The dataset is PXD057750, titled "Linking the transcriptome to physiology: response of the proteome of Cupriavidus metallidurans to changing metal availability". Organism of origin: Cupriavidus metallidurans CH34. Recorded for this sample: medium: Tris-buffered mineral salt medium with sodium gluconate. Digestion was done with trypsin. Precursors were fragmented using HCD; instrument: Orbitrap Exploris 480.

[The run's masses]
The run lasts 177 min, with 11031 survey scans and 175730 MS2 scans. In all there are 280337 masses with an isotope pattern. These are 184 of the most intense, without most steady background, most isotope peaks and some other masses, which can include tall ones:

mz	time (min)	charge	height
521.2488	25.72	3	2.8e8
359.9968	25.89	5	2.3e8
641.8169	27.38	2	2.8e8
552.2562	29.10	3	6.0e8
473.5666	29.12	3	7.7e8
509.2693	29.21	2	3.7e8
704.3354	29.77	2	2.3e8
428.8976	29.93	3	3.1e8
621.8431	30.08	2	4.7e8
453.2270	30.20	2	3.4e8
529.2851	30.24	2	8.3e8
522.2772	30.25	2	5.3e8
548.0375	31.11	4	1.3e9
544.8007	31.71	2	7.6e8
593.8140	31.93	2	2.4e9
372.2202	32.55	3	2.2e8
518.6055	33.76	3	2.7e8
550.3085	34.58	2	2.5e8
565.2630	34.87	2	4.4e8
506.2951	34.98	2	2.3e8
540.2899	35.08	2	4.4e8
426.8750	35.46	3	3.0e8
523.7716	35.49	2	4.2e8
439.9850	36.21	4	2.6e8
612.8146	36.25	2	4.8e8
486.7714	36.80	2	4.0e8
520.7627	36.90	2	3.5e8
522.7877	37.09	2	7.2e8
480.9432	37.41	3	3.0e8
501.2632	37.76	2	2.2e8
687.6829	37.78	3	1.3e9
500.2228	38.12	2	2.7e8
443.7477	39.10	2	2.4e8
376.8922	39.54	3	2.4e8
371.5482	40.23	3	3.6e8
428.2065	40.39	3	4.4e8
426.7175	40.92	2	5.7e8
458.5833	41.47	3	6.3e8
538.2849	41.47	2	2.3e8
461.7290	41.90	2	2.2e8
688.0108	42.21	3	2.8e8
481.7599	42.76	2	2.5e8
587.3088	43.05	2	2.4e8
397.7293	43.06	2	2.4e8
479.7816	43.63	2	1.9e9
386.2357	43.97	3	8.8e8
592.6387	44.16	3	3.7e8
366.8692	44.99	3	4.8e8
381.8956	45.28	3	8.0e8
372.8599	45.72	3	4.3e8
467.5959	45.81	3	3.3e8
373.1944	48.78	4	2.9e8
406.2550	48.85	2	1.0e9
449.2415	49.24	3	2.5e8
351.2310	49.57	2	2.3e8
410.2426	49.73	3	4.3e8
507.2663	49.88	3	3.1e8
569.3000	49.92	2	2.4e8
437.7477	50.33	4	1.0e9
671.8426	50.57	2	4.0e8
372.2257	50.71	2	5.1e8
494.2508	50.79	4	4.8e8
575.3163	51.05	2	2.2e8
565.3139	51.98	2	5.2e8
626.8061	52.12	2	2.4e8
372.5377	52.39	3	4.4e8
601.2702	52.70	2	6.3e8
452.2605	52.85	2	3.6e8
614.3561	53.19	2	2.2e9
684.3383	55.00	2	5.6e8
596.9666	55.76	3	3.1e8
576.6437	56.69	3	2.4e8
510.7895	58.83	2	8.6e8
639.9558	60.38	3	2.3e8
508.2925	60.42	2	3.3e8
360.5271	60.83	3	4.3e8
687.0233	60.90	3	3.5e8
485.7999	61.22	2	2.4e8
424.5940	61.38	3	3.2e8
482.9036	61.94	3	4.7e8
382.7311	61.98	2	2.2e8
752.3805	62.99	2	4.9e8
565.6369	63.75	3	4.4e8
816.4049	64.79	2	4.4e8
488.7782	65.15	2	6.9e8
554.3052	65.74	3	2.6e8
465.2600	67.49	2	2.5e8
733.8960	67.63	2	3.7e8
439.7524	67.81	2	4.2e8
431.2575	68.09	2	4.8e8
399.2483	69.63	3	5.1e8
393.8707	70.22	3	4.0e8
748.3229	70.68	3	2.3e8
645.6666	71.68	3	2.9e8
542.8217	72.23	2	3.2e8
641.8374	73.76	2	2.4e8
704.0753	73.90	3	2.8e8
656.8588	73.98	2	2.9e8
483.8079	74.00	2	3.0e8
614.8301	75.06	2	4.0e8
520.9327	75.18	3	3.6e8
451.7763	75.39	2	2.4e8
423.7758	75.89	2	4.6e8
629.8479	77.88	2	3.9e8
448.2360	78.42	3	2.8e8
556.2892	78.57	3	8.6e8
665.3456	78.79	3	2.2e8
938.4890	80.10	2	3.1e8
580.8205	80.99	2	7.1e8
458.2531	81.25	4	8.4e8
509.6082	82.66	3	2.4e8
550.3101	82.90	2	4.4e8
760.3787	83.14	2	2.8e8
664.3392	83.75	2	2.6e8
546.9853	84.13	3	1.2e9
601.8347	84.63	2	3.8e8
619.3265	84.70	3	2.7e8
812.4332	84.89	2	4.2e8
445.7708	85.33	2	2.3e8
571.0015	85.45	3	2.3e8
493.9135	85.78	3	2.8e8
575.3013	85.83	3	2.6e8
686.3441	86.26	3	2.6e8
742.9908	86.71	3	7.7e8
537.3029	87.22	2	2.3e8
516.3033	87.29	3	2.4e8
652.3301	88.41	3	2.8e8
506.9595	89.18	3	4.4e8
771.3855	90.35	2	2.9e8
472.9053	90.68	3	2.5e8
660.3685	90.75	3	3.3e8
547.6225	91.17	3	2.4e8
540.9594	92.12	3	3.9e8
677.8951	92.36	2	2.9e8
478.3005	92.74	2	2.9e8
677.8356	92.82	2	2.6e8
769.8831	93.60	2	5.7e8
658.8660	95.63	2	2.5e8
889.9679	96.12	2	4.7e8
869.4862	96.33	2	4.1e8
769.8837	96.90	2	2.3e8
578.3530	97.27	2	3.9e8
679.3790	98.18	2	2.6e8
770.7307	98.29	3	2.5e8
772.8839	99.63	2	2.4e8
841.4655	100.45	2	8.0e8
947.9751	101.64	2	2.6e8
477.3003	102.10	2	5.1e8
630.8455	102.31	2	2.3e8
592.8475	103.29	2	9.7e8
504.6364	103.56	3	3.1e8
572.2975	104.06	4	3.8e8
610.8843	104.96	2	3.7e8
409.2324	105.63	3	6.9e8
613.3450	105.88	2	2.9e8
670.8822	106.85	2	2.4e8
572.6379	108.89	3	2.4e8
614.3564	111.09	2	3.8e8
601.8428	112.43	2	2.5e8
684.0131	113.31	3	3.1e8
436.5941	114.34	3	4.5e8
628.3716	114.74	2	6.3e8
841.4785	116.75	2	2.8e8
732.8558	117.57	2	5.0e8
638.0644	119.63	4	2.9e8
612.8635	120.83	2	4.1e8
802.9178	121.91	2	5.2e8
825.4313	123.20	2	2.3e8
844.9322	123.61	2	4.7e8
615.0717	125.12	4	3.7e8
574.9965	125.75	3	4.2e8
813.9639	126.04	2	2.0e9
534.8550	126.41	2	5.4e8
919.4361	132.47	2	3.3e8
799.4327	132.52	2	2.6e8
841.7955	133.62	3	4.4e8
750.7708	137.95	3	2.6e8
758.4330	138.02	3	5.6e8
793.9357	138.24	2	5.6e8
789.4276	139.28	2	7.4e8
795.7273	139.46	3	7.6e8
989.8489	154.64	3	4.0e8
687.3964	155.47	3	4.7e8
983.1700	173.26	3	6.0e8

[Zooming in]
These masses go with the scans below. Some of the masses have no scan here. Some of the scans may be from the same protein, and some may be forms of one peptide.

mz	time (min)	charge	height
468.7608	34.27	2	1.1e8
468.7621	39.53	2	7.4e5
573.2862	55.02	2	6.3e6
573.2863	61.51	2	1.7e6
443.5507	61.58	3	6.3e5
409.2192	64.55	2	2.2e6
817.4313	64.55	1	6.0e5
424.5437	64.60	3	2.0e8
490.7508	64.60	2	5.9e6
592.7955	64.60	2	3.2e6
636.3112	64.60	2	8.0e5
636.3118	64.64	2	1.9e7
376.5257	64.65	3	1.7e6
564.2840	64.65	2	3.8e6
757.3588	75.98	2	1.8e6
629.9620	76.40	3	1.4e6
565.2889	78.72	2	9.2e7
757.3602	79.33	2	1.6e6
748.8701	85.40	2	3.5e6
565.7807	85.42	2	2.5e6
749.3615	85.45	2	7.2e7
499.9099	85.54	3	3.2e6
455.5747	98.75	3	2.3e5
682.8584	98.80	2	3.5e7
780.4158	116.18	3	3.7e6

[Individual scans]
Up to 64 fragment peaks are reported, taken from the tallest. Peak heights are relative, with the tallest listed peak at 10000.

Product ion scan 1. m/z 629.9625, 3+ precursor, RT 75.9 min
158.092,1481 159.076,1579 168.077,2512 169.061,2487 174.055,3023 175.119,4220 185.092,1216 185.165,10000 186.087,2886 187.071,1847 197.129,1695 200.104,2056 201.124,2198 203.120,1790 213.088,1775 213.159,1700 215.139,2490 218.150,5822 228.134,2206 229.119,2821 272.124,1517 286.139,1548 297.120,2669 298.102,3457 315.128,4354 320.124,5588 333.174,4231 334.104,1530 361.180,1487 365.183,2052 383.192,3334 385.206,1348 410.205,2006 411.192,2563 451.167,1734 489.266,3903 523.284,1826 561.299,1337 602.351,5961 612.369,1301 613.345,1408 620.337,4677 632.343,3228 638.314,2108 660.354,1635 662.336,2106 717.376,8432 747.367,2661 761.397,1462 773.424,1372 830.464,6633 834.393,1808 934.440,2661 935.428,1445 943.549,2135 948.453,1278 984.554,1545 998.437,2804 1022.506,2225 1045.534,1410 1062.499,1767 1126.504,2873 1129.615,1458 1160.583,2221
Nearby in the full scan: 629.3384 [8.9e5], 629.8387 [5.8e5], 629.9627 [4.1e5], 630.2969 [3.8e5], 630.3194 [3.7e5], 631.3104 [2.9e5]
Assignments: nothing assigned
Best candidate: unassigned

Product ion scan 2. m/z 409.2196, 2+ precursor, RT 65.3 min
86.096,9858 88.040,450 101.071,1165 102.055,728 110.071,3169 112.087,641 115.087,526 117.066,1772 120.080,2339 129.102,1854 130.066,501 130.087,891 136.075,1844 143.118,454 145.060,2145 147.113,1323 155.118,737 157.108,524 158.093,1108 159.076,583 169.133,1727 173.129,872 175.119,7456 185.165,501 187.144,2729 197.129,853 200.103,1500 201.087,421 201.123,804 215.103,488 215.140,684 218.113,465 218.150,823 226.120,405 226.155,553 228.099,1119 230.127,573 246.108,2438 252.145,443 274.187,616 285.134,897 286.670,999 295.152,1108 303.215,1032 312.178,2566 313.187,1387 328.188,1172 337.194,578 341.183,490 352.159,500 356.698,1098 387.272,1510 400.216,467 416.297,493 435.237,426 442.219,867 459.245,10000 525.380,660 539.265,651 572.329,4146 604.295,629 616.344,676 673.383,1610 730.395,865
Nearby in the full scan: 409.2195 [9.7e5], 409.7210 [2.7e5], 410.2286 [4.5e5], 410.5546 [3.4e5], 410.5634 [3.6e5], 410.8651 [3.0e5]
Assignments:
175.119 y1
312.178 y2
459.245 y3
572.329 y4
286.670 y4++
673.383 y5
337.194 y5++
730.395 y6
145.060 b2
246.108 b3
157.108 y1-H2O
158.093 y1-NH3
295.152 y2-NH3
442.219 y3-NH3
328.188 y5-H2O++
356.698 y6-H2O++
228.099 b3-H2O
341.183 b4-H2O
117.066 a2
218.113 a3
400.216 p-H2O++
159.076 int. GT
187.144 int. TI-CO
197.129 int. TI-H2O
215.140 int. TI
285.134 int. FH
86.096 imm(L/I)
110.071 imm(H)
112.087 imm(R-NH3)
120.080 imm(F)
Best candidate: SGTIFHR [99%]
Protein: Peptidyl-prolyl cis-trans isomerase (ppiA, Q1LPF7)

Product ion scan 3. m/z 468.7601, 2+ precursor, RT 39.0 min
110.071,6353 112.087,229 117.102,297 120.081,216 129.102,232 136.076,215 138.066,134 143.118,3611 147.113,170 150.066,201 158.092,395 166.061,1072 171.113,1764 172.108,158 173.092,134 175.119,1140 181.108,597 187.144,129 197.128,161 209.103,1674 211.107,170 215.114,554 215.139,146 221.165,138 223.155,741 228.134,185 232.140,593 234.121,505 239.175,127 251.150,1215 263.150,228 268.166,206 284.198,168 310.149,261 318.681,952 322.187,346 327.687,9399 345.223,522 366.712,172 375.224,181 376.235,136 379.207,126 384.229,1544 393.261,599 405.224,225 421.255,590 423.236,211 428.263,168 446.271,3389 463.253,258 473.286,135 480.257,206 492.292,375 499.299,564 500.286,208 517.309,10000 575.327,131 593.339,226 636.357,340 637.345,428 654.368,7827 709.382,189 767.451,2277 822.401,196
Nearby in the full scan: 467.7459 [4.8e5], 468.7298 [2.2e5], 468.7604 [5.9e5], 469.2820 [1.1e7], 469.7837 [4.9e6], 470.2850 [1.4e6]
Assignments:
147.113 y1
463.253 y5
709.382 y7
228.134 b2
575.327 b5
129.102 y1-H2O
173.092 y4-NH3++
211.107 b2-NH3
120.081 imm(F)
Best candidate: VQFVTSAGK [50%]; alternatively LELTTFGR [15%]
Protein: Peptidyl-prolyl cis-trans isomerase (ppiA, Q1LPF7), if the peptide is right

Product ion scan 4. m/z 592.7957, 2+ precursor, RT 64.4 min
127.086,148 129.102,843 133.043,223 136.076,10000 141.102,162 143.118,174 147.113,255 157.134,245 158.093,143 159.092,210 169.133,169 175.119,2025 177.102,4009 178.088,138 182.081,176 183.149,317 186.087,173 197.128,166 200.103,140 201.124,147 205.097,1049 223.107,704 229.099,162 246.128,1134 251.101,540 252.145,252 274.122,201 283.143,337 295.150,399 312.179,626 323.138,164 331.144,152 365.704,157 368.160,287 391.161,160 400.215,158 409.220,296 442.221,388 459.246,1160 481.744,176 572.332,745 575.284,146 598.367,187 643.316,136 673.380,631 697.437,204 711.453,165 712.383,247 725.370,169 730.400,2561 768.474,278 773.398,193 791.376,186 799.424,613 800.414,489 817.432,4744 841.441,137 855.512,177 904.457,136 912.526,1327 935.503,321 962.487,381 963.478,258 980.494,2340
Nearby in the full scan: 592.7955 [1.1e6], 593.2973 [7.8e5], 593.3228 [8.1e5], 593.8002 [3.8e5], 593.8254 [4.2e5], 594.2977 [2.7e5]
Compared with scan 2, this peptide measures about 367.15 Da heavier. Shared peaks include that scan's y1, y2, y3, y4, y5 and y6.
Assignments:
175.119 y1
312.179 y2
459.246 y3
572.332 y4
673.380 y5
730.400 y6
365.704 y6++
817.432 y7
409.220 y7++
980.494 y8
205.097 b2
368.160 b3
158.093 y1-NH3
295.150 y2-NH3
442.221 y3-NH3
712.383 y6-H2O
799.424 y7-H2O
400.215 y7-H2O++
962.487 y8-H2O
481.744 y8-H2O++
177.102 a2
223.107 int. YS-CO
251.101 int. YS
136.076 imm(Y)
Best candidate: GFYSGTIFHR [99%]
Protein: Peptidyl-prolyl cis-trans isomerase (ppiA, Q1LPF7)

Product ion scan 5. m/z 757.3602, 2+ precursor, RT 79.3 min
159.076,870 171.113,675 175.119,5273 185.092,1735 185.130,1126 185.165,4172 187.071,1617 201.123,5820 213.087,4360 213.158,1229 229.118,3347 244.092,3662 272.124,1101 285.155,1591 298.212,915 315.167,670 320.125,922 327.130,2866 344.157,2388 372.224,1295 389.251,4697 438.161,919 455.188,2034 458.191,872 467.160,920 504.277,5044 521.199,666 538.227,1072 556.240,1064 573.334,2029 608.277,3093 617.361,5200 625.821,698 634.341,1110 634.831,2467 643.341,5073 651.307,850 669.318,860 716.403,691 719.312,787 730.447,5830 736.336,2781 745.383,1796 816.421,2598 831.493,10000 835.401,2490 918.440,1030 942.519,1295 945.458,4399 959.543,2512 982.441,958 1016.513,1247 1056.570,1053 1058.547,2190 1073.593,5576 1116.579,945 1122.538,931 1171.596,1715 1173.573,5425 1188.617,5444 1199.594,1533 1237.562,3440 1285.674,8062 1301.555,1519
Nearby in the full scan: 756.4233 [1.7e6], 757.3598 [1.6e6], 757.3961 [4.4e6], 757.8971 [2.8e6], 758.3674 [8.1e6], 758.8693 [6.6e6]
Assignments:
175.119 y1
608.277 y6
736.336 y7
835.401 y8
982.441 y9
1301.555 y12
213.158 b2
719.312 y7-NH3
918.440 y9-CH4SO
1237.562 y12-CH4SO
185.165 a2
Best candidate: VIN[+0.9840]GFM[+15.9949]VQGGGFDR [80%]
Protein: Peptidyl-prolyl cis-trans isomerase (ppiA, Q1LPF7), if the peptide is right

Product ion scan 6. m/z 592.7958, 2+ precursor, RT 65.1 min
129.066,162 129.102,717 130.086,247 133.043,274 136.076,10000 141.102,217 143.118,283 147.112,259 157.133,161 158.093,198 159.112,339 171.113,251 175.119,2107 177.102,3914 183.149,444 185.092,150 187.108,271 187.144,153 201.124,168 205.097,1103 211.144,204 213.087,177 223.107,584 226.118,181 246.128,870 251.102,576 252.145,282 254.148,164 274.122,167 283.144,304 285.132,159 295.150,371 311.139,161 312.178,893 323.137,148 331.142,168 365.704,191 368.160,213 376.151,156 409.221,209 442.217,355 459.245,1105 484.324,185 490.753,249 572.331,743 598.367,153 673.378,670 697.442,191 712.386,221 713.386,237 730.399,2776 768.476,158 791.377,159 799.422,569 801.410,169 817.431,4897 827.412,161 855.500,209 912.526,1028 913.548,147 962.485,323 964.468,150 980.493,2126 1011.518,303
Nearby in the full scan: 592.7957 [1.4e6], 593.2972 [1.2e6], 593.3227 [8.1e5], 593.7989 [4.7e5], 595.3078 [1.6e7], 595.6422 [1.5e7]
Same precursor as scan 4. The peaks in common include scan 4's y3, y4, y5, y6, y6++, y7, y7++ and y8.
Assignments:
175.119 y1
312.178 y2
459.245 y3
572.331 y4
673.378 y5
730.399 y6
365.704 y6++
817.431 y7
409.221 y7++
980.493 y8
490.753 y8++
205.097 b2
368.160 b3
158.093 y1-NH3
295.150 y2-NH3
442.217 y3-NH3
712.386 y6-H2O
799.422 y7-H2O
962.485 y8-H2O
177.102 a2
223.107 int. YS-CO
251.102 int. YS
283.144 int. FY-CO
311.139 int. FY
136.076 imm(Y)
Best candidate: GFYSGTIFHR [99%]
Protein: Peptidyl-prolyl cis-trans isomerase (ppiA, Q1LPF7)

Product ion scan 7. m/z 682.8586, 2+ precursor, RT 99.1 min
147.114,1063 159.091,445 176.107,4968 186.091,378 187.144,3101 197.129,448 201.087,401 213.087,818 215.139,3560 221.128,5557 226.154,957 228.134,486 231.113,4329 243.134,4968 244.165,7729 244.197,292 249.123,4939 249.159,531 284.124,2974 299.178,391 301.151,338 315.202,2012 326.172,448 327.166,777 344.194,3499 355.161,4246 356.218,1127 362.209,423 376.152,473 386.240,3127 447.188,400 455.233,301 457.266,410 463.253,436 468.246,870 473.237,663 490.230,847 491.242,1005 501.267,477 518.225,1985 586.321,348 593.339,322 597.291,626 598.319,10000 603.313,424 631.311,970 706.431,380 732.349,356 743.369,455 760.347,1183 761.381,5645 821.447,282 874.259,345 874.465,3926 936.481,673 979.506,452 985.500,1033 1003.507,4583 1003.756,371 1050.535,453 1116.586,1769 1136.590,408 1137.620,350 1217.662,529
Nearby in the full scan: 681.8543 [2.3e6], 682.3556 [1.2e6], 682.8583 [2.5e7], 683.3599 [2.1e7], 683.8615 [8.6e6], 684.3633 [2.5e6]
Assignments:
147.114 y1
244.165 y2
315.202 y3
386.240 y4
501.267 y5
598.319 y6
761.381 y7
874.465 y8
1003.507 y9
1116.586 y10
249.123 b2
362.209 b3
226.154 y2-H2O
743.369 y7-H2O
985.500 y9-H2O
231.113 b2-H2O
344.194 b3-H2O
473.237 b4-H2O
586.321 b5-H2O
221.128 a2
187.144 int. TI-CO
197.129 int. TI-H2O
213.087 int. PD
215.139 int. TI
243.134 int. IE
284.124 int. PDA
355.161 int. PDAA
356.218 int. IEL
376.152 int. YPD
447.188 int. YPDA
457.266 int. TIEL
Best candidate: FTIELYPDAAPK [99%]
Protein: Peptidyl-prolyl cis-trans isomerase (ppiA, Q1LPF7)

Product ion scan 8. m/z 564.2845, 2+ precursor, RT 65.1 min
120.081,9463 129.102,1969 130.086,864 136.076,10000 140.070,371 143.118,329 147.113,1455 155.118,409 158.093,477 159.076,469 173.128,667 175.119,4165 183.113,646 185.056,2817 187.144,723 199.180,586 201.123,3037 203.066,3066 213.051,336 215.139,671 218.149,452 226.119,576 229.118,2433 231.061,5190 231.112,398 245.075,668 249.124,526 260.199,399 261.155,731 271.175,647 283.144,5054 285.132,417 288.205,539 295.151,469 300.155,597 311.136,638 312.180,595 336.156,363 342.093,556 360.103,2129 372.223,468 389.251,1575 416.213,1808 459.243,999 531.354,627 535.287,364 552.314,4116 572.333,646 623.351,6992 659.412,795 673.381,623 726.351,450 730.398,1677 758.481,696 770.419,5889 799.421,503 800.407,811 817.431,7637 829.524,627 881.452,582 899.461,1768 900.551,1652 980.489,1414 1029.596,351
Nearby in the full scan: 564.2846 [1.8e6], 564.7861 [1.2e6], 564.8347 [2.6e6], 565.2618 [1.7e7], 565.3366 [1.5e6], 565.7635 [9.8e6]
Against scan 4, this peptide measures about 57.02 Da lighter. Recurring here: scan 4's y1, y2, y3, y4, y5, y6, y7 and y8. Shifted by that mass: scan 4's b3 to 311.136 (b2 here).
Assignments:
175.119 y1
312.180 y2
459.243 y3
572.333 y4
673.381 y5
730.398 y6
817.431 y7
980.489 y8
311.136 b2
158.093 y1-NH3
295.151 y2-NH3
799.421 y7-H2O
800.407 y7-NH3
283.144 a2
159.076 int. GT
187.144 int. TI-CO
215.139 int. TI
285.132 int. FH
120.081 imm(F)
136.076 imm(Y)
Best candidate: FYSGTIFHR [99%]
Protein: Peptidyl-prolyl cis-trans isomerase (ppiA, Q1LPF7)

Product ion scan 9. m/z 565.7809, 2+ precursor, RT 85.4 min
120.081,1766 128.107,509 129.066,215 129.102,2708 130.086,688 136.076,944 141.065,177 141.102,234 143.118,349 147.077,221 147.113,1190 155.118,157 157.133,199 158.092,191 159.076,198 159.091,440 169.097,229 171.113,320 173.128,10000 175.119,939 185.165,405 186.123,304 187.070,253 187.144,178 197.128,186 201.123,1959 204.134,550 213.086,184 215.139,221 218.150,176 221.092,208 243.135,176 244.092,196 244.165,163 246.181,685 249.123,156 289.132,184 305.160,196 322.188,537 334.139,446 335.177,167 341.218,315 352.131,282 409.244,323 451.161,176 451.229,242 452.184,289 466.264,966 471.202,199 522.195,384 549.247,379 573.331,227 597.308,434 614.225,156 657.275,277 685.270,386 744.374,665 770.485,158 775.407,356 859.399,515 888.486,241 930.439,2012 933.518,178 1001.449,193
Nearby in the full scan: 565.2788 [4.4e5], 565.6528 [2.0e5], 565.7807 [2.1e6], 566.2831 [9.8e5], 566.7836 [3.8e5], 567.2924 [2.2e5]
Assignments:
147.113 y1
246.181 y2
409.244 y3
466.264 y4
597.308 y5
744.374 y6
859.399 y7
930.439 y8
201.123 b2
129.102 y1-H2O
130.086 y1-NH3
173.128 a2
244.165 a3
143.118 int. VA-CO
159.076 int. AN[+0.9840]-CO
171.113 int. VA
187.070 int. AN[+0.9840]
221.092 int. GY
334.139 int. AN[+0.9840]F
352.131 int. MGY
451.161 int. N[+0.9840]FMG
120.081 imm(F)
136.076 imm(Y)
Best candidate: TVAN[+0.9840]FMGYVK [99%]
Protein: Peptidyl-prolyl cis-trans isomerase (ppiA, Q1LPF7)

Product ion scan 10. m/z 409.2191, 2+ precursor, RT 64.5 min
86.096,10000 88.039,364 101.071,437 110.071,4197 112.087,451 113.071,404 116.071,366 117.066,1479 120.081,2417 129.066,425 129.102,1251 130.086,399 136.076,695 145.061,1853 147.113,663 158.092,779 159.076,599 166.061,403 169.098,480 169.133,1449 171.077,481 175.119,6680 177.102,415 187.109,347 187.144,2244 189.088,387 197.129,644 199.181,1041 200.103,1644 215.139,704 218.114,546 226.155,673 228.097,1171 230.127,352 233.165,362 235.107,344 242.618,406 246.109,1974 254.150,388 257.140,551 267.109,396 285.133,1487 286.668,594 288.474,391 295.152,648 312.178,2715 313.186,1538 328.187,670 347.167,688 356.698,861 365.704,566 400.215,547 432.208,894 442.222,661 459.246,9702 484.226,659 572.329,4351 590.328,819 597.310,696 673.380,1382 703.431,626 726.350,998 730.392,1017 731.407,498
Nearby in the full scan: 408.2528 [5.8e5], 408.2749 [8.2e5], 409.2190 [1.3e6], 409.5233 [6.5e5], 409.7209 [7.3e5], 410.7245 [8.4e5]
The same precursor as scan 2. The peaks in common include that scan's b3, y1, y2, y3, y4, y4++, y5 and y6.
Assignments:
175.119 y1
312.178 y2
459.246 y3
572.329 y4
286.668 y4++
673.380 y5
730.392 y6
365.704 y6++
145.061 b2
246.109 b3
158.092 y1-NH3
295.152 y2-NH3
442.222 y3-NH3
328.187 y5-H2O++
356.698 y6-H2O++
228.097 b3-H2O
117.066 a2
218.114 a3
400.215 p-H2O++
159.076 int. GT
187.144 int. TI-CO
197.129 int. TI-H2O
215.139 int. TI
257.140 int. FH-CO
285.133 int. FH
86.096 imm(L/I)
110.071 imm(H)
112.087 imm(R-NH3)
120.081 imm(F)
Best candidate: SGTIFHR [99%]
Protein: Peptidyl-prolyl cis-trans isomerase (ppiA, Q1LPF7)

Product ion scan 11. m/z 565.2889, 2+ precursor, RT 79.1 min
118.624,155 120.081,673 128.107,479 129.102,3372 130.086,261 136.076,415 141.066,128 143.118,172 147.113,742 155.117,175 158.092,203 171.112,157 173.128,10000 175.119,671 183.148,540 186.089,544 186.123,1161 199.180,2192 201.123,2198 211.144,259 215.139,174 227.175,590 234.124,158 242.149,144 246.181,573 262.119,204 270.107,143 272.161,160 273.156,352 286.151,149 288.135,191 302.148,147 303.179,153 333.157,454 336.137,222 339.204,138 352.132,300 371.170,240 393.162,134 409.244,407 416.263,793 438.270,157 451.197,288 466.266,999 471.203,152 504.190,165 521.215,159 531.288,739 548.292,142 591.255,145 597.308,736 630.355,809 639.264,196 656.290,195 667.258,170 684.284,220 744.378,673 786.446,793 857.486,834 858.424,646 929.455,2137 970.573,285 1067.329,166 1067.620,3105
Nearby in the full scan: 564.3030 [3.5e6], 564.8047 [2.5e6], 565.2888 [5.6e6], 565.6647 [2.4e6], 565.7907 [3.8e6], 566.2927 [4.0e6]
Against scan 9, this peptide measures about 0.98 Da lighter. Recurring here: that scan's b2, y1, y2, y3, y4, y5 and y6. Moved by the same mass: that scan's y7 to 858.424, y8 to 929.455.
Assignments:
147.113 y1
246.181 y2
409.244 y3
466.266 y4
597.308 y5
744.378 y6
858.424 y7
929.455 y8
201.123 b2
272.161 b3
129.102 y1-H2O
130.086 y1-NH3
173.128 a2
143.118 int. VA-CO
158.092 int. AN-CO
171.112 int. VA
186.089 int. AN
234.124 int. NF-CO
262.119 int. NF
333.157 int. ANF
336.137 int. FMG
352.132 int. MGY
393.162 int. NFM
120.081 imm(F)
136.076 imm(Y)
Best candidate: TVANFMGYVK [99%]
Protein: Peptidyl-prolyl cis-trans isomerase (ppiA, Q1LPF7)
Likely co-fragmented peptide: LLESGKPIAGVVDLQR (3+, m/z 565.66): y1 175.119, b2 227.175, y2 303.179, y3 416.263, y4 531.288, y5 630.355, y7 786.446, y8 857.486, y9 970.573, y10 1067.620

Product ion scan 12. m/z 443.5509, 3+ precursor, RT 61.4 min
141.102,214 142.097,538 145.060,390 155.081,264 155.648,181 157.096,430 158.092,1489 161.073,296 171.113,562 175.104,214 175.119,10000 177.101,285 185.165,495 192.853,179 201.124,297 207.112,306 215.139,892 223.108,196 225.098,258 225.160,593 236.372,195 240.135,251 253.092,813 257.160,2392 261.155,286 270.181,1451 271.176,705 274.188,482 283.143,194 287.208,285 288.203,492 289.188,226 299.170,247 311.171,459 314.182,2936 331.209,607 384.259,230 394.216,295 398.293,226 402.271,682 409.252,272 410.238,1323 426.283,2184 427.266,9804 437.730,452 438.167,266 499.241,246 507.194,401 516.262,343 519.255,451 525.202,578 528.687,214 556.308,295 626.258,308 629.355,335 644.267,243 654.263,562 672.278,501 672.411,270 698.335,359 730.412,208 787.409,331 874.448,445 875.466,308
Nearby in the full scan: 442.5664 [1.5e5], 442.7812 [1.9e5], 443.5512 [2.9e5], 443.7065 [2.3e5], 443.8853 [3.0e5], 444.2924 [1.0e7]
Compared with scan 6, the neutral mass is about 144.05 Da heavier. Shared peaks include scan 6's y1. Shifted by that mass, divided by the ion's charge: scan 6's y6 to 874.448 (y7 here), y6++ to 437.730 (y7++ here).
Assignments:
175.119 y1
516.262 y3
629.355 y4
730.412 y5
787.409 y6
394.216 y6++
874.448 y7
437.730 y7++
519.255 y8++
145.060 b2
158.092 y1-NH3
499.241 y3-NH3
Best candidate: SGFYSGTIFH[+57.0215]R [75%]
Protein: Peptidyl-prolyl cis-trans isomerase (ppiA, Q1LPF7), if the peptide is right

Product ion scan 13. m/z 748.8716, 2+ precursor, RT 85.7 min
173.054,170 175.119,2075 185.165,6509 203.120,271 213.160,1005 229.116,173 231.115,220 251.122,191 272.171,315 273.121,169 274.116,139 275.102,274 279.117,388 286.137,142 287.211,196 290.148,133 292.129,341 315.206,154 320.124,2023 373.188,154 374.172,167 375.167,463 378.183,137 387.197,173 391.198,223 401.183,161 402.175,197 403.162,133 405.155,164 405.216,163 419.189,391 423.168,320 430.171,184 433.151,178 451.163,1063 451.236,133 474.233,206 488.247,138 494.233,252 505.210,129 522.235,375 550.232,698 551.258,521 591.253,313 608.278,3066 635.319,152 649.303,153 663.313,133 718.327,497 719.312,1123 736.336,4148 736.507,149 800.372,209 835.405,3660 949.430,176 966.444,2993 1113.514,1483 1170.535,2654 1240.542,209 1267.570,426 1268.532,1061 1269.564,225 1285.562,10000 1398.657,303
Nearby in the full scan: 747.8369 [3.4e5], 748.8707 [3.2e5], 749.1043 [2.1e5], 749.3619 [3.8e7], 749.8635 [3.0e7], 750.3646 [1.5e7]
Assignments:
175.119 y1
290.148 y2
494.233 y4
551.258 y5
608.278 y6
736.336 y7
835.405 y8
966.444 y9
1113.514 y10
1170.535 y11
213.160 b2
273.121 y2-NH3
591.253 y6-NH3
718.327 y7-H2O
719.312 y7-NH3
185.165 a2
203.120 int. MV-CO
231.115 int. MV
251.122 int. FM-CO
279.117 int. FM
320.124 int. GFD
378.183 int. FMV
Best candidate: VINGFMVQGGGFDR [99%]
Protein: Peptidyl-prolyl cis-trans isomerase (ppiA, Q1LPF7)

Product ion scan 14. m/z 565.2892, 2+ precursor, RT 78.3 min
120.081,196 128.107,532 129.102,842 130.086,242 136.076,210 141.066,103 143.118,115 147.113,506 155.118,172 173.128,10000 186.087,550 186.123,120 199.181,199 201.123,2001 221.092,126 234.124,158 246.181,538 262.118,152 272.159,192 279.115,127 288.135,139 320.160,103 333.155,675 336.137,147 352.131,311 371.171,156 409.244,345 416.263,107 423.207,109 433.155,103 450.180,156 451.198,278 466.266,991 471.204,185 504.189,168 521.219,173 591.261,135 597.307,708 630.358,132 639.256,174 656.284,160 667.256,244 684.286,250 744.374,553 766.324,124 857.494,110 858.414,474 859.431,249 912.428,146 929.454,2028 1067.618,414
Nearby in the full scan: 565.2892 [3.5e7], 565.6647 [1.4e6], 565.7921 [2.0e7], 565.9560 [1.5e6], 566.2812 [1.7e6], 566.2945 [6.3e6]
Same precursor as scan 11. Shared peaks include scan 11's y1, y2, y3, y4, y5, y6, y7 and y8.
Assignments:
147.113 y1
246.181 y2
409.244 y3
466.266 y4
597.307 y5
744.374 y6
858.414 y7
929.454 y8
201.123 b2
272.159 b3
129.102 y1-H2O
130.086 y1-NH3
912.428 y8-NH3
173.128 a2
186.087 int. AN
221.092 int. GY
234.124 int. NF-CO
262.118 int. NF
279.115 int. FM
320.160 int. GYV
333.155 int. ANF
336.137 int. FMG
352.131 int. MGY
450.180 int. NFMG
451.198 int. MGYV
120.081 imm(F)
136.076 imm(Y)
Best candidate: TVANFMGYVK [99%]
Protein: Peptidyl-prolyl cis-trans isomerase (ppiA, Q1LPF7)

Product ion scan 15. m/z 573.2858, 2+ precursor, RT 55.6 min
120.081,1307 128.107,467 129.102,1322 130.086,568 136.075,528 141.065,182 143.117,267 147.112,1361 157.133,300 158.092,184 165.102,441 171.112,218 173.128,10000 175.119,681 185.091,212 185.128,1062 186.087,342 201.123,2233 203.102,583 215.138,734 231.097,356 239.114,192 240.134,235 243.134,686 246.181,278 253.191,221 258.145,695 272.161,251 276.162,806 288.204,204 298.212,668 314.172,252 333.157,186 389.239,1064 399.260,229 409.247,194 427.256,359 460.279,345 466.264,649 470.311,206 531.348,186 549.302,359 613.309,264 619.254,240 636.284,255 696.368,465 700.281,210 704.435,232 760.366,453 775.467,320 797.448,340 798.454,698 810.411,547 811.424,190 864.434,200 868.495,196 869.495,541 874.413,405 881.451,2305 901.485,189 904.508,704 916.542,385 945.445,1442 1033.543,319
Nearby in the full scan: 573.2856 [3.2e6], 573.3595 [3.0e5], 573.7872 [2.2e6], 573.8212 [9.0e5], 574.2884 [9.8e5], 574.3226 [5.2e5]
Relative to scan 14, this peptide measures about 15.99 Da heavier. The peaks in common include scan 14's b2, b3, y1, y2, y3 and y4. Moved by the same mass: that scan's y5 to 613.309, y6 to 760.366, y7 to 874.413, y8 to 945.445.
Assignments:
147.112 y1
246.181 y2
409.247 y3
466.264 y4
613.309 y5
760.366 y6
874.413 y7
945.445 y8
201.123 b2
272.161 b3
129.102 y1-H2O
130.086 y1-NH3
549.302 y5-CH4SO
696.368 y6-CH4SO
810.411 y7-CH4SO
881.451 y8-CH4SO
173.128 a2
143.117 int. VA-CO
158.092 int. AN-CO
171.112 int. VA
186.087 int. AN
333.157 int. ANF
120.081 imm(F)
136.075 imm(Y)
Best candidate: TVANFM[+15.9949]GYVK [99%]
Protein: Peptidyl-prolyl cis-trans isomerase (ppiA, Q1LPF7)

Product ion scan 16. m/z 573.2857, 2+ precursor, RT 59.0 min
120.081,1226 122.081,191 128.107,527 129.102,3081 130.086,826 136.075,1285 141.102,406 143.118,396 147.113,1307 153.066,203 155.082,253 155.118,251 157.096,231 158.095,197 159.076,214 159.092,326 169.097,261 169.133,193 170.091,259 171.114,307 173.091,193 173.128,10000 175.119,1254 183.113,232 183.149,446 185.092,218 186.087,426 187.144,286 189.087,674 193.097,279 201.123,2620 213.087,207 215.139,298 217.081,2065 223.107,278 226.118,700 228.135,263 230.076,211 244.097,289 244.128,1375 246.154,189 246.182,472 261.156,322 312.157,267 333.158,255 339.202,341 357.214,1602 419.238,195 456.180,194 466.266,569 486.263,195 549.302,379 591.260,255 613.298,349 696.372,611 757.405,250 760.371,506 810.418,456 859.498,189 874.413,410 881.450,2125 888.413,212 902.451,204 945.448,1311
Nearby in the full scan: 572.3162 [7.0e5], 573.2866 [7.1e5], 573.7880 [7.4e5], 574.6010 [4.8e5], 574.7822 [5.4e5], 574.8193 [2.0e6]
Same precursor as scan 15, but 3 min later. Recurring here: that scan's b2, y1, y2, y4, y5, y6, y7 and y8.
Assignments:
147.113 y1
246.182 y2
466.266 y4
613.298 y5
760.371 y6
874.413 y7
945.448 y8
201.123 b2
129.102 y1-H2O
130.086 y1-NH3
549.302 y5-CH4SO
696.372 y6-CH4SO
810.418 y7-CH4SO
881.450 y8-CH4SO
183.113 b2-H2O
173.128 a2
143.118 int. VA-CO
171.114 int. VA
186.087 int. AN
333.158 int. ANF
120.081 imm(F)
136.075 imm(Y)
Best candidate: TVANFM[+15.9949]GYVK [99%]
Protein: Peptidyl-prolyl cis-trans isomerase (ppiA, Q1LPF7)

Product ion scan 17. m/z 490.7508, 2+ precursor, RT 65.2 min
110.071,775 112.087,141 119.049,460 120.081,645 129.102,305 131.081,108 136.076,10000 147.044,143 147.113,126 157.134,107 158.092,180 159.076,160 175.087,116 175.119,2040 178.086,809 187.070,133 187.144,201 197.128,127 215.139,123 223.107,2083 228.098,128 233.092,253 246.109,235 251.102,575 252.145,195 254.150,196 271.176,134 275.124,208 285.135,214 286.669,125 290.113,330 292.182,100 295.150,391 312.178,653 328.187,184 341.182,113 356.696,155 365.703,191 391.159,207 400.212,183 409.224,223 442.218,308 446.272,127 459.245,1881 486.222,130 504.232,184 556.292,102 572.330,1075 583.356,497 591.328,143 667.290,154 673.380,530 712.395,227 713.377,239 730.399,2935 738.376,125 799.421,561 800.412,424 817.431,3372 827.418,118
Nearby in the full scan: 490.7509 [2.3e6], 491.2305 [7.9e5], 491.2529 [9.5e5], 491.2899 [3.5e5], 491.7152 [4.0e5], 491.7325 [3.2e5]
Relative to scan 8, this peptide measures about 147.07 Da lighter. The peaks in common include that scan's y1, y2, y3, y4, y5, y6 and y7.
Assignments:
175.119 y1
312.178 y2
459.245 y3
572.330 y4
286.669 y4++
673.380 y5
730.399 y6
365.703 y6++
817.431 y7
251.102 b2
158.092 y1-NH3
295.150 y2-NH3
442.218 y3-NH3
328.187 y5-H2O++
712.395 y6-H2O
713.377 y6-NH3
356.696 y6-H2O++
799.421 y7-H2O
800.412 y7-NH3
400.212 y7-H2O++
233.092 b2-H2O
290.113 b3-H2O
391.159 b4-H2O
223.107 a2
131.081 int. GT-CO
159.076 int. GT
187.144 int. TI-CO
197.128 int. TI-H2O
215.139 int. TI
228.098 int. SGT-H2O
246.109 int. SGT
285.135 int. FH
110.071 imm(H)
112.087 imm(R-NH3)
120.081 imm(F)
136.076 imm(Y)
Best candidate: YSGTIFHR [99%]
Protein: Peptidyl-prolyl cis-trans isomerase (ppiA, Q1LPF7)

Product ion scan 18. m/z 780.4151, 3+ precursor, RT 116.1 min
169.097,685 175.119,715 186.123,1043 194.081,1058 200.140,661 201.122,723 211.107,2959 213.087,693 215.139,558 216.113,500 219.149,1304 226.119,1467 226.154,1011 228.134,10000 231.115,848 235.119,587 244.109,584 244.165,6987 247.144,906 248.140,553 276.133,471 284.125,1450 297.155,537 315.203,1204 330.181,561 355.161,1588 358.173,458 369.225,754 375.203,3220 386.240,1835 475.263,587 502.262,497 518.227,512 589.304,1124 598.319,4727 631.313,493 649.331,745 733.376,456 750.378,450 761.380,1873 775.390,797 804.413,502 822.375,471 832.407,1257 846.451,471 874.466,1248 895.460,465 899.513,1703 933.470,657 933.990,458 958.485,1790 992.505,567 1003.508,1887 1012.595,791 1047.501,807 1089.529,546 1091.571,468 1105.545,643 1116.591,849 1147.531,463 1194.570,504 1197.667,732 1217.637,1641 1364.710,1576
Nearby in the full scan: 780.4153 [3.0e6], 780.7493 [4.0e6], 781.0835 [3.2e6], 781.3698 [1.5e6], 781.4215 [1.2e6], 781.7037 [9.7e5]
Relative to scan 7, the neutral mass is about 974.52 Da heavier. The peaks in common include that scan's y2, y3, y4, y6, y7, y8, y9 and y10.
Assignments:
244.165 y2
315.203 y3
386.240 y4
598.319 y6
761.380 y7
874.466 y8
1003.508 y9
502.262 y9++
1116.591 y10
1217.637 y11
1364.710 y12
228.134 b2
375.203 b3
226.154 y2-H2O
211.107 b2-NH3
358.173 b3-NH3
200.140 a2
169.097 int. AP
201.122 int. VT
213.087 int. PD
215.139 int. TI
219.149 int. FV-CO
247.144 int. FV
248.140 int. QF-CO
276.133 int. QF
284.125 int. PDA
355.161 int. PDAA
Best candidate: VQFVTSAGK[+57.0215]FTIELYPDAAPK [70%]
Protein: Peptidyl-prolyl cis-trans isomerase (ppiA, Q1LPF7), if the peptide is right

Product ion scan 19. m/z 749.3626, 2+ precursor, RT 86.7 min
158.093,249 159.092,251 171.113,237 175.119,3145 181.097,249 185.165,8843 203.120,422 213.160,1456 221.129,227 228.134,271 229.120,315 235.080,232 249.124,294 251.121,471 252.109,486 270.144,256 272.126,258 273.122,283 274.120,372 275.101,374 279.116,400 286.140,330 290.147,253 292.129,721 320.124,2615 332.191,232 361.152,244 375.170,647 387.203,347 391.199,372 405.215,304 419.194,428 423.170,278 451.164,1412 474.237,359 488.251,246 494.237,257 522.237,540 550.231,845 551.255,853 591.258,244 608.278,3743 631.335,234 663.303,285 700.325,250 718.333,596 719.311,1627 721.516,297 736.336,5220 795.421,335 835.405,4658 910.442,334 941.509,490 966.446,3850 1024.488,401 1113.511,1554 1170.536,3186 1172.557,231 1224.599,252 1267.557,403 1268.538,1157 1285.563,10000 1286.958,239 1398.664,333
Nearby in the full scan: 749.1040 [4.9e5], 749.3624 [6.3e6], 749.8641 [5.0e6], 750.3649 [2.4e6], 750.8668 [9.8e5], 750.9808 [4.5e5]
Relative to scan 13, this peptide measures about 0.98 Da heavier. Shared peaks include scan 13's y4, y5, y6, y7, y8, y9, y10 and y11.
Assignments:
175.119 y1
290.147 y2
494.237 y4
551.255 y5
608.278 y6
736.336 y7
835.405 y8
966.446 y9
1113.511 y10
1170.536 y11
1285.563 y12
213.160 b2
158.093 y1-NH3
273.122 y2-NH3
591.258 y6-NH3
718.333 y7-H2O
719.311 y7-NH3
1267.557 y12-H2O
1268.538 y12-NH3
185.165 a2
228.134 int. VQ
229.120 int. IN[+0.9840]
251.121 int. FM-CO
279.116 int. FM
286.140 int. IN[+0.9840]G
320.124 int. N[+0.9840]GF
451.164 int. N[+0.9840]GFM
Best candidate: VIN[+0.9840]GFMVQGGGFDR [90%]
Protein: Peptidyl-prolyl cis-trans isomerase (ppiA, Q1LPF7)

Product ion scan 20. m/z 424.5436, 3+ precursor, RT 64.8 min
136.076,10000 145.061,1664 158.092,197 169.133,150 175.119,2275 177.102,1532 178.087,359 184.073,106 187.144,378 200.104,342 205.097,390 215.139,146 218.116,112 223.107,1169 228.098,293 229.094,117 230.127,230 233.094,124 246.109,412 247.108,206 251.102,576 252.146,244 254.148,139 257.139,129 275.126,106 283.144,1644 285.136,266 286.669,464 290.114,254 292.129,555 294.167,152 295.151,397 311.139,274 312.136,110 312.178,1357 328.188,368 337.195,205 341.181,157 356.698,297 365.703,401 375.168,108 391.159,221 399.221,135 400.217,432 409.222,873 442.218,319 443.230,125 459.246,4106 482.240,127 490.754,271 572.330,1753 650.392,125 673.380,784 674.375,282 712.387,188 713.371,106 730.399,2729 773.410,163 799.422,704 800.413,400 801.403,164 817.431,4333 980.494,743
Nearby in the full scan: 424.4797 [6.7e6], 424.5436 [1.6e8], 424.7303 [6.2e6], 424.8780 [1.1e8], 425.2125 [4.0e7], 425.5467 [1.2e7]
Compared with scan 6, this peptide measures about 87.03 Da heavier. The two peak together, so the shorter may have broken off the longer in the ion source. Shared peaks include that scan's y4, y5, y6, y6++, y7, y7++, y8 and y8++. Shifted by that mass: scan 6's b2 to 292.129 (b3 here).
Assignments:
175.119 y1
312.178 y2
459.246 y3
230.127 y3++
572.330 y4
286.669 y4++
673.380 y5
337.195 y5++
730.399 y6
365.703 y6++
817.431 y7
409.222 y7++
980.494 y8
490.754 y8++
145.061 b2
292.129 b3
158.092 y1-NH3
294.167 y2-H2O
295.151 y2-NH3
442.218 y3-NH3
328.188 y5-H2O++
712.387 y6-H2O
713.371 y6-NH3
356.698 y6-H2O++
799.422 y7-H2O
400.217 y7-H2O++
482.240 y8-NH3++
177.102 int. GF-CO
187.144 int. TI-CO
205.097 int. GF
215.139 int. TI
223.107 int. YS-CO
228.098 int. SGT-H2O
233.094 int. YS-H2O
246.109 int. SGT
251.102 int. YS
257.139 int. FH-CO
283.144 int. FY-CO
285.136 int. FH
311.139 int. FY
136.076 imm(Y)
Best candidate: SGFYSGTIFHR [99%]
Protein: Peptidyl-prolyl cis-trans isomerase (ppiA, Q1LPF7)

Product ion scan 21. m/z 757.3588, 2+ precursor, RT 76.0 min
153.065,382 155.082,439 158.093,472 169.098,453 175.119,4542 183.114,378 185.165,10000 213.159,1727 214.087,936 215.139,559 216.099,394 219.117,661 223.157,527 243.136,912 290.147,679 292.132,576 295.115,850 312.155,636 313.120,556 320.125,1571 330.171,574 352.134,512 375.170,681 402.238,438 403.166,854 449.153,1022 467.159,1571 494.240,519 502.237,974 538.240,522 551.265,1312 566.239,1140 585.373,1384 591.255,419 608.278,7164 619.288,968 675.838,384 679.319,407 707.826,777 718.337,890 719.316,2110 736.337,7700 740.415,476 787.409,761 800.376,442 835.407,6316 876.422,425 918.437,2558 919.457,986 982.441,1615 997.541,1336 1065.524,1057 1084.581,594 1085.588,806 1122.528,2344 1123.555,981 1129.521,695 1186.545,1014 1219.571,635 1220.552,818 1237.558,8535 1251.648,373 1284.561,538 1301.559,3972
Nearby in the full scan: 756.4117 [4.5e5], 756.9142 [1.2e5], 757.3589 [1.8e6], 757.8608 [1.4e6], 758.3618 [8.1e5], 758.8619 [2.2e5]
Relative to scan 19, the neutral mass is about 15.99 Da heavier. The peaks in common include scan 19's b2, y1, y2, y4, y5, y6, y7 and y8. Shifted by that mass: scan 19's y9 to 982.441, y10 to 1129.521, y11 to 1186.545, y12 to 1301.559.
Assignments:
175.119 y1
290.147 y2
494.240 y4
551.265 y5
608.278 y6
736.337 y7
835.407 y8
982.441 y9
1129.521 y10
1186.545 y11
1301.559 y12
707.826 y13++
213.159 b2
679.319 b6
158.093 y1-NH3
591.255 y6-NH3
718.337 y7-H2O
719.316 y7-NH3
1122.528 y11-CH4SO
1237.558 y12-CH4SO
185.165 a2
320.125 int. N[+0.9840]GF
352.134 int. GFM[+15.9949]
375.170 int. M[+15.9949]VQ
467.159 int. N[+0.9840]GFM[+15.9949]
Best candidate: VIN[+0.9840]GFM[+15.9949]VQGGGFDR [99%]
Protein: Peptidyl-prolyl cis-trans isomerase (ppiA, Q1LPF7)

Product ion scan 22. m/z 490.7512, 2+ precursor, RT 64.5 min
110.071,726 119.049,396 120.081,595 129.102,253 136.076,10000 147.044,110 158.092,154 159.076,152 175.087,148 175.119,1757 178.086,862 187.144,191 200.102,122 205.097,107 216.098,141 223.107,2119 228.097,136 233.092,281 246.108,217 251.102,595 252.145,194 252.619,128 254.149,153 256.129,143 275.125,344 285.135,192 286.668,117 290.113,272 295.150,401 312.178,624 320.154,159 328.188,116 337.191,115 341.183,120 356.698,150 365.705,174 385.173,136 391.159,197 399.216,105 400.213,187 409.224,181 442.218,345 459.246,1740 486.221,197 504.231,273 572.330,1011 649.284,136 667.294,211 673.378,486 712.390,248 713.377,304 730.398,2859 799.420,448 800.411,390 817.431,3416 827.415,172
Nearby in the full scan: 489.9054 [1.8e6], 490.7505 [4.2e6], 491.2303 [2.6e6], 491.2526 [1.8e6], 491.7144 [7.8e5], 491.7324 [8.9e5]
Same precursor as scan 17. The peaks in common include that scan's y2, y3, y4, y4++, y5, y6, y6++ and y7.
Assignments:
175.119 y1
312.178 y2
459.246 y3
572.330 y4
286.668 y4++
673.378 y5
337.191 y5++
730.398 y6
365.705 y6++
817.431 y7
251.102 b2
158.092 y1-NH3
295.150 y2-NH3
442.218 y3-NH3
328.188 y5-H2O++
712.390 y6-H2O
713.377 y6-NH3
356.698 y6-H2O++
799.420 y7-H2O
800.411 y7-NH3
400.213 y7-H2O++
233.092 b2-H2O
290.113 b3-H2O
391.159 b4-H2O
223.107 a2
159.076 int. GT
228.097 int. SGT-H2O
246.108 int. SGT
285.135 int. FH
110.071 imm(H)
120.081 imm(F)
136.076 imm(Y)
Best candidate: YSGTIFHR [99%]
Protein: Peptidyl-prolyl cis-trans isomerase (ppiA, Q1LPF7)

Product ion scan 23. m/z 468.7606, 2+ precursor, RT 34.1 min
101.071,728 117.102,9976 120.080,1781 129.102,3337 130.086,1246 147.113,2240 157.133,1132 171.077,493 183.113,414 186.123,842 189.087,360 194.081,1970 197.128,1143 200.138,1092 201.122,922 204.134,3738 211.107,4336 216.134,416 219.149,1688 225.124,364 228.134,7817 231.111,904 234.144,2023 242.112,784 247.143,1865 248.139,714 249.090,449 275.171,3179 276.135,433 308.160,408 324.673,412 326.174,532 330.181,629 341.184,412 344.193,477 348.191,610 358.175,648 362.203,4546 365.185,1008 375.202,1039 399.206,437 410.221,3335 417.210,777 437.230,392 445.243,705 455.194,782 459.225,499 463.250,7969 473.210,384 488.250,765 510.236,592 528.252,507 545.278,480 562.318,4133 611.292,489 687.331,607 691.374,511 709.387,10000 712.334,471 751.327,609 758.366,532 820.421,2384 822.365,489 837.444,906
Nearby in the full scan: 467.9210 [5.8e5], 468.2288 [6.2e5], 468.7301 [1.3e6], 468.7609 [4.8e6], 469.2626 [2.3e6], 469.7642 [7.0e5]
Assignments:
147.113 y1
204.134 y2
275.171 y3
362.203 y4
463.250 y5
562.318 y6
709.387 y7
837.444 y8
228.134 b2
375.202 b3
129.102 y1-H2O
130.086 y1-NH3
186.123 y2-H2O
344.193 y4-H2O
445.243 y5-H2O
691.374 y7-H2O
820.421 y8-NH3
410.221 y8-H2O++
211.107 b2-NH3
358.175 b3-NH3
200.138 a2
171.077 int. TS-H2O
183.113 int. VT-H2O
189.087 int. TS
201.122 int. VT
219.149 int. FV-CO
247.143 int. FV
248.139 int. QF-CO
276.135 int. QF
330.181 int. FVT-H2O
348.191 int. FVT
101.071 imm(Q)
120.080 imm(F)
Best candidate: VQFVTSAGK [99%]
Protein: Peptidyl-prolyl cis-trans isomerase (ppiA, Q1LPF7)

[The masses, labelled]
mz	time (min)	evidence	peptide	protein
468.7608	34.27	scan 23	VQFVTSAGK	ppiA
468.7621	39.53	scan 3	VQFVTSAGK (uncertain)	ppiA, if the peptide is right
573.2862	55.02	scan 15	TVANFM[+15.9949]GYVK	ppiA
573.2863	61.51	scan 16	TVANFM[+15.9949]GYVK	ppiA
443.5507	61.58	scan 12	SGFYSGTIFH[+57.0215]R (uncertain)	ppiA, if the peptide is right
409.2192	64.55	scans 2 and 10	SGTIFHR	ppiA
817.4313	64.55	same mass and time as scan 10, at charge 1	SGTIFHR	ppiA
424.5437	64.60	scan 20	SGFYSGTIFHR	ppiA
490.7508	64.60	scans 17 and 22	YSGTIFHR	ppiA
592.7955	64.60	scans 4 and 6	GFYSGTIFHR	ppiA
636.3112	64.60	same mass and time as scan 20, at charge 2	SGFYSGTIFHR	ppiA
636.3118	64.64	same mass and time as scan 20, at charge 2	SGFYSGTIFHR	ppiA
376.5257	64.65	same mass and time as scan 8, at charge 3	FYSGTIFHR	ppiA
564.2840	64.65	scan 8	FYSGTIFHR	ppiA
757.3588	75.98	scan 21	VIN[+0.9840]GFM[+15.9949]VQGGGFDR	ppiA
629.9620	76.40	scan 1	not assigned	-
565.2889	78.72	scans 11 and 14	TVANFMGYVK	ppiA
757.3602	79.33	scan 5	VIN[+0.9840]GFM[+15.9949]VQGGGFDR (uncertain)	ppiA, if the peptide is right
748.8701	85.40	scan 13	VINGFMVQGGGFDR	ppiA
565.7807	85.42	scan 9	TVAN[+0.9840]FMGYVK	ppiA
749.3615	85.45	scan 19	VIN[+0.9840]GFMVQGGGFDR	ppiA
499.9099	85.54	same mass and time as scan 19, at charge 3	VIN[+0.9840]GFMVQGGGFDR	ppiA
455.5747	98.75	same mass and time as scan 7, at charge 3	FTIELYPDAAPK	ppiA
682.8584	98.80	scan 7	FTIELYPDAAPK	ppiA
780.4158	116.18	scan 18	VQFVTSAGK[+57.0215]FTIELYPDAAPK (uncertain)	ppiA, if the peptide is right

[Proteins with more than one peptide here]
- Scans 2, 4, 6, 7, 8, 9, 10, 11, 13, 14, 15, 16, 17, 19, 20, 21, 22 and 23: 9 peptides of Peptidyl-prolyl cis-trans isomerase (ppiA, Q1LPF7). These scans cover residues 41-96 of its 202 residues. Scans 3, 5, 12 and 18 may belong here too.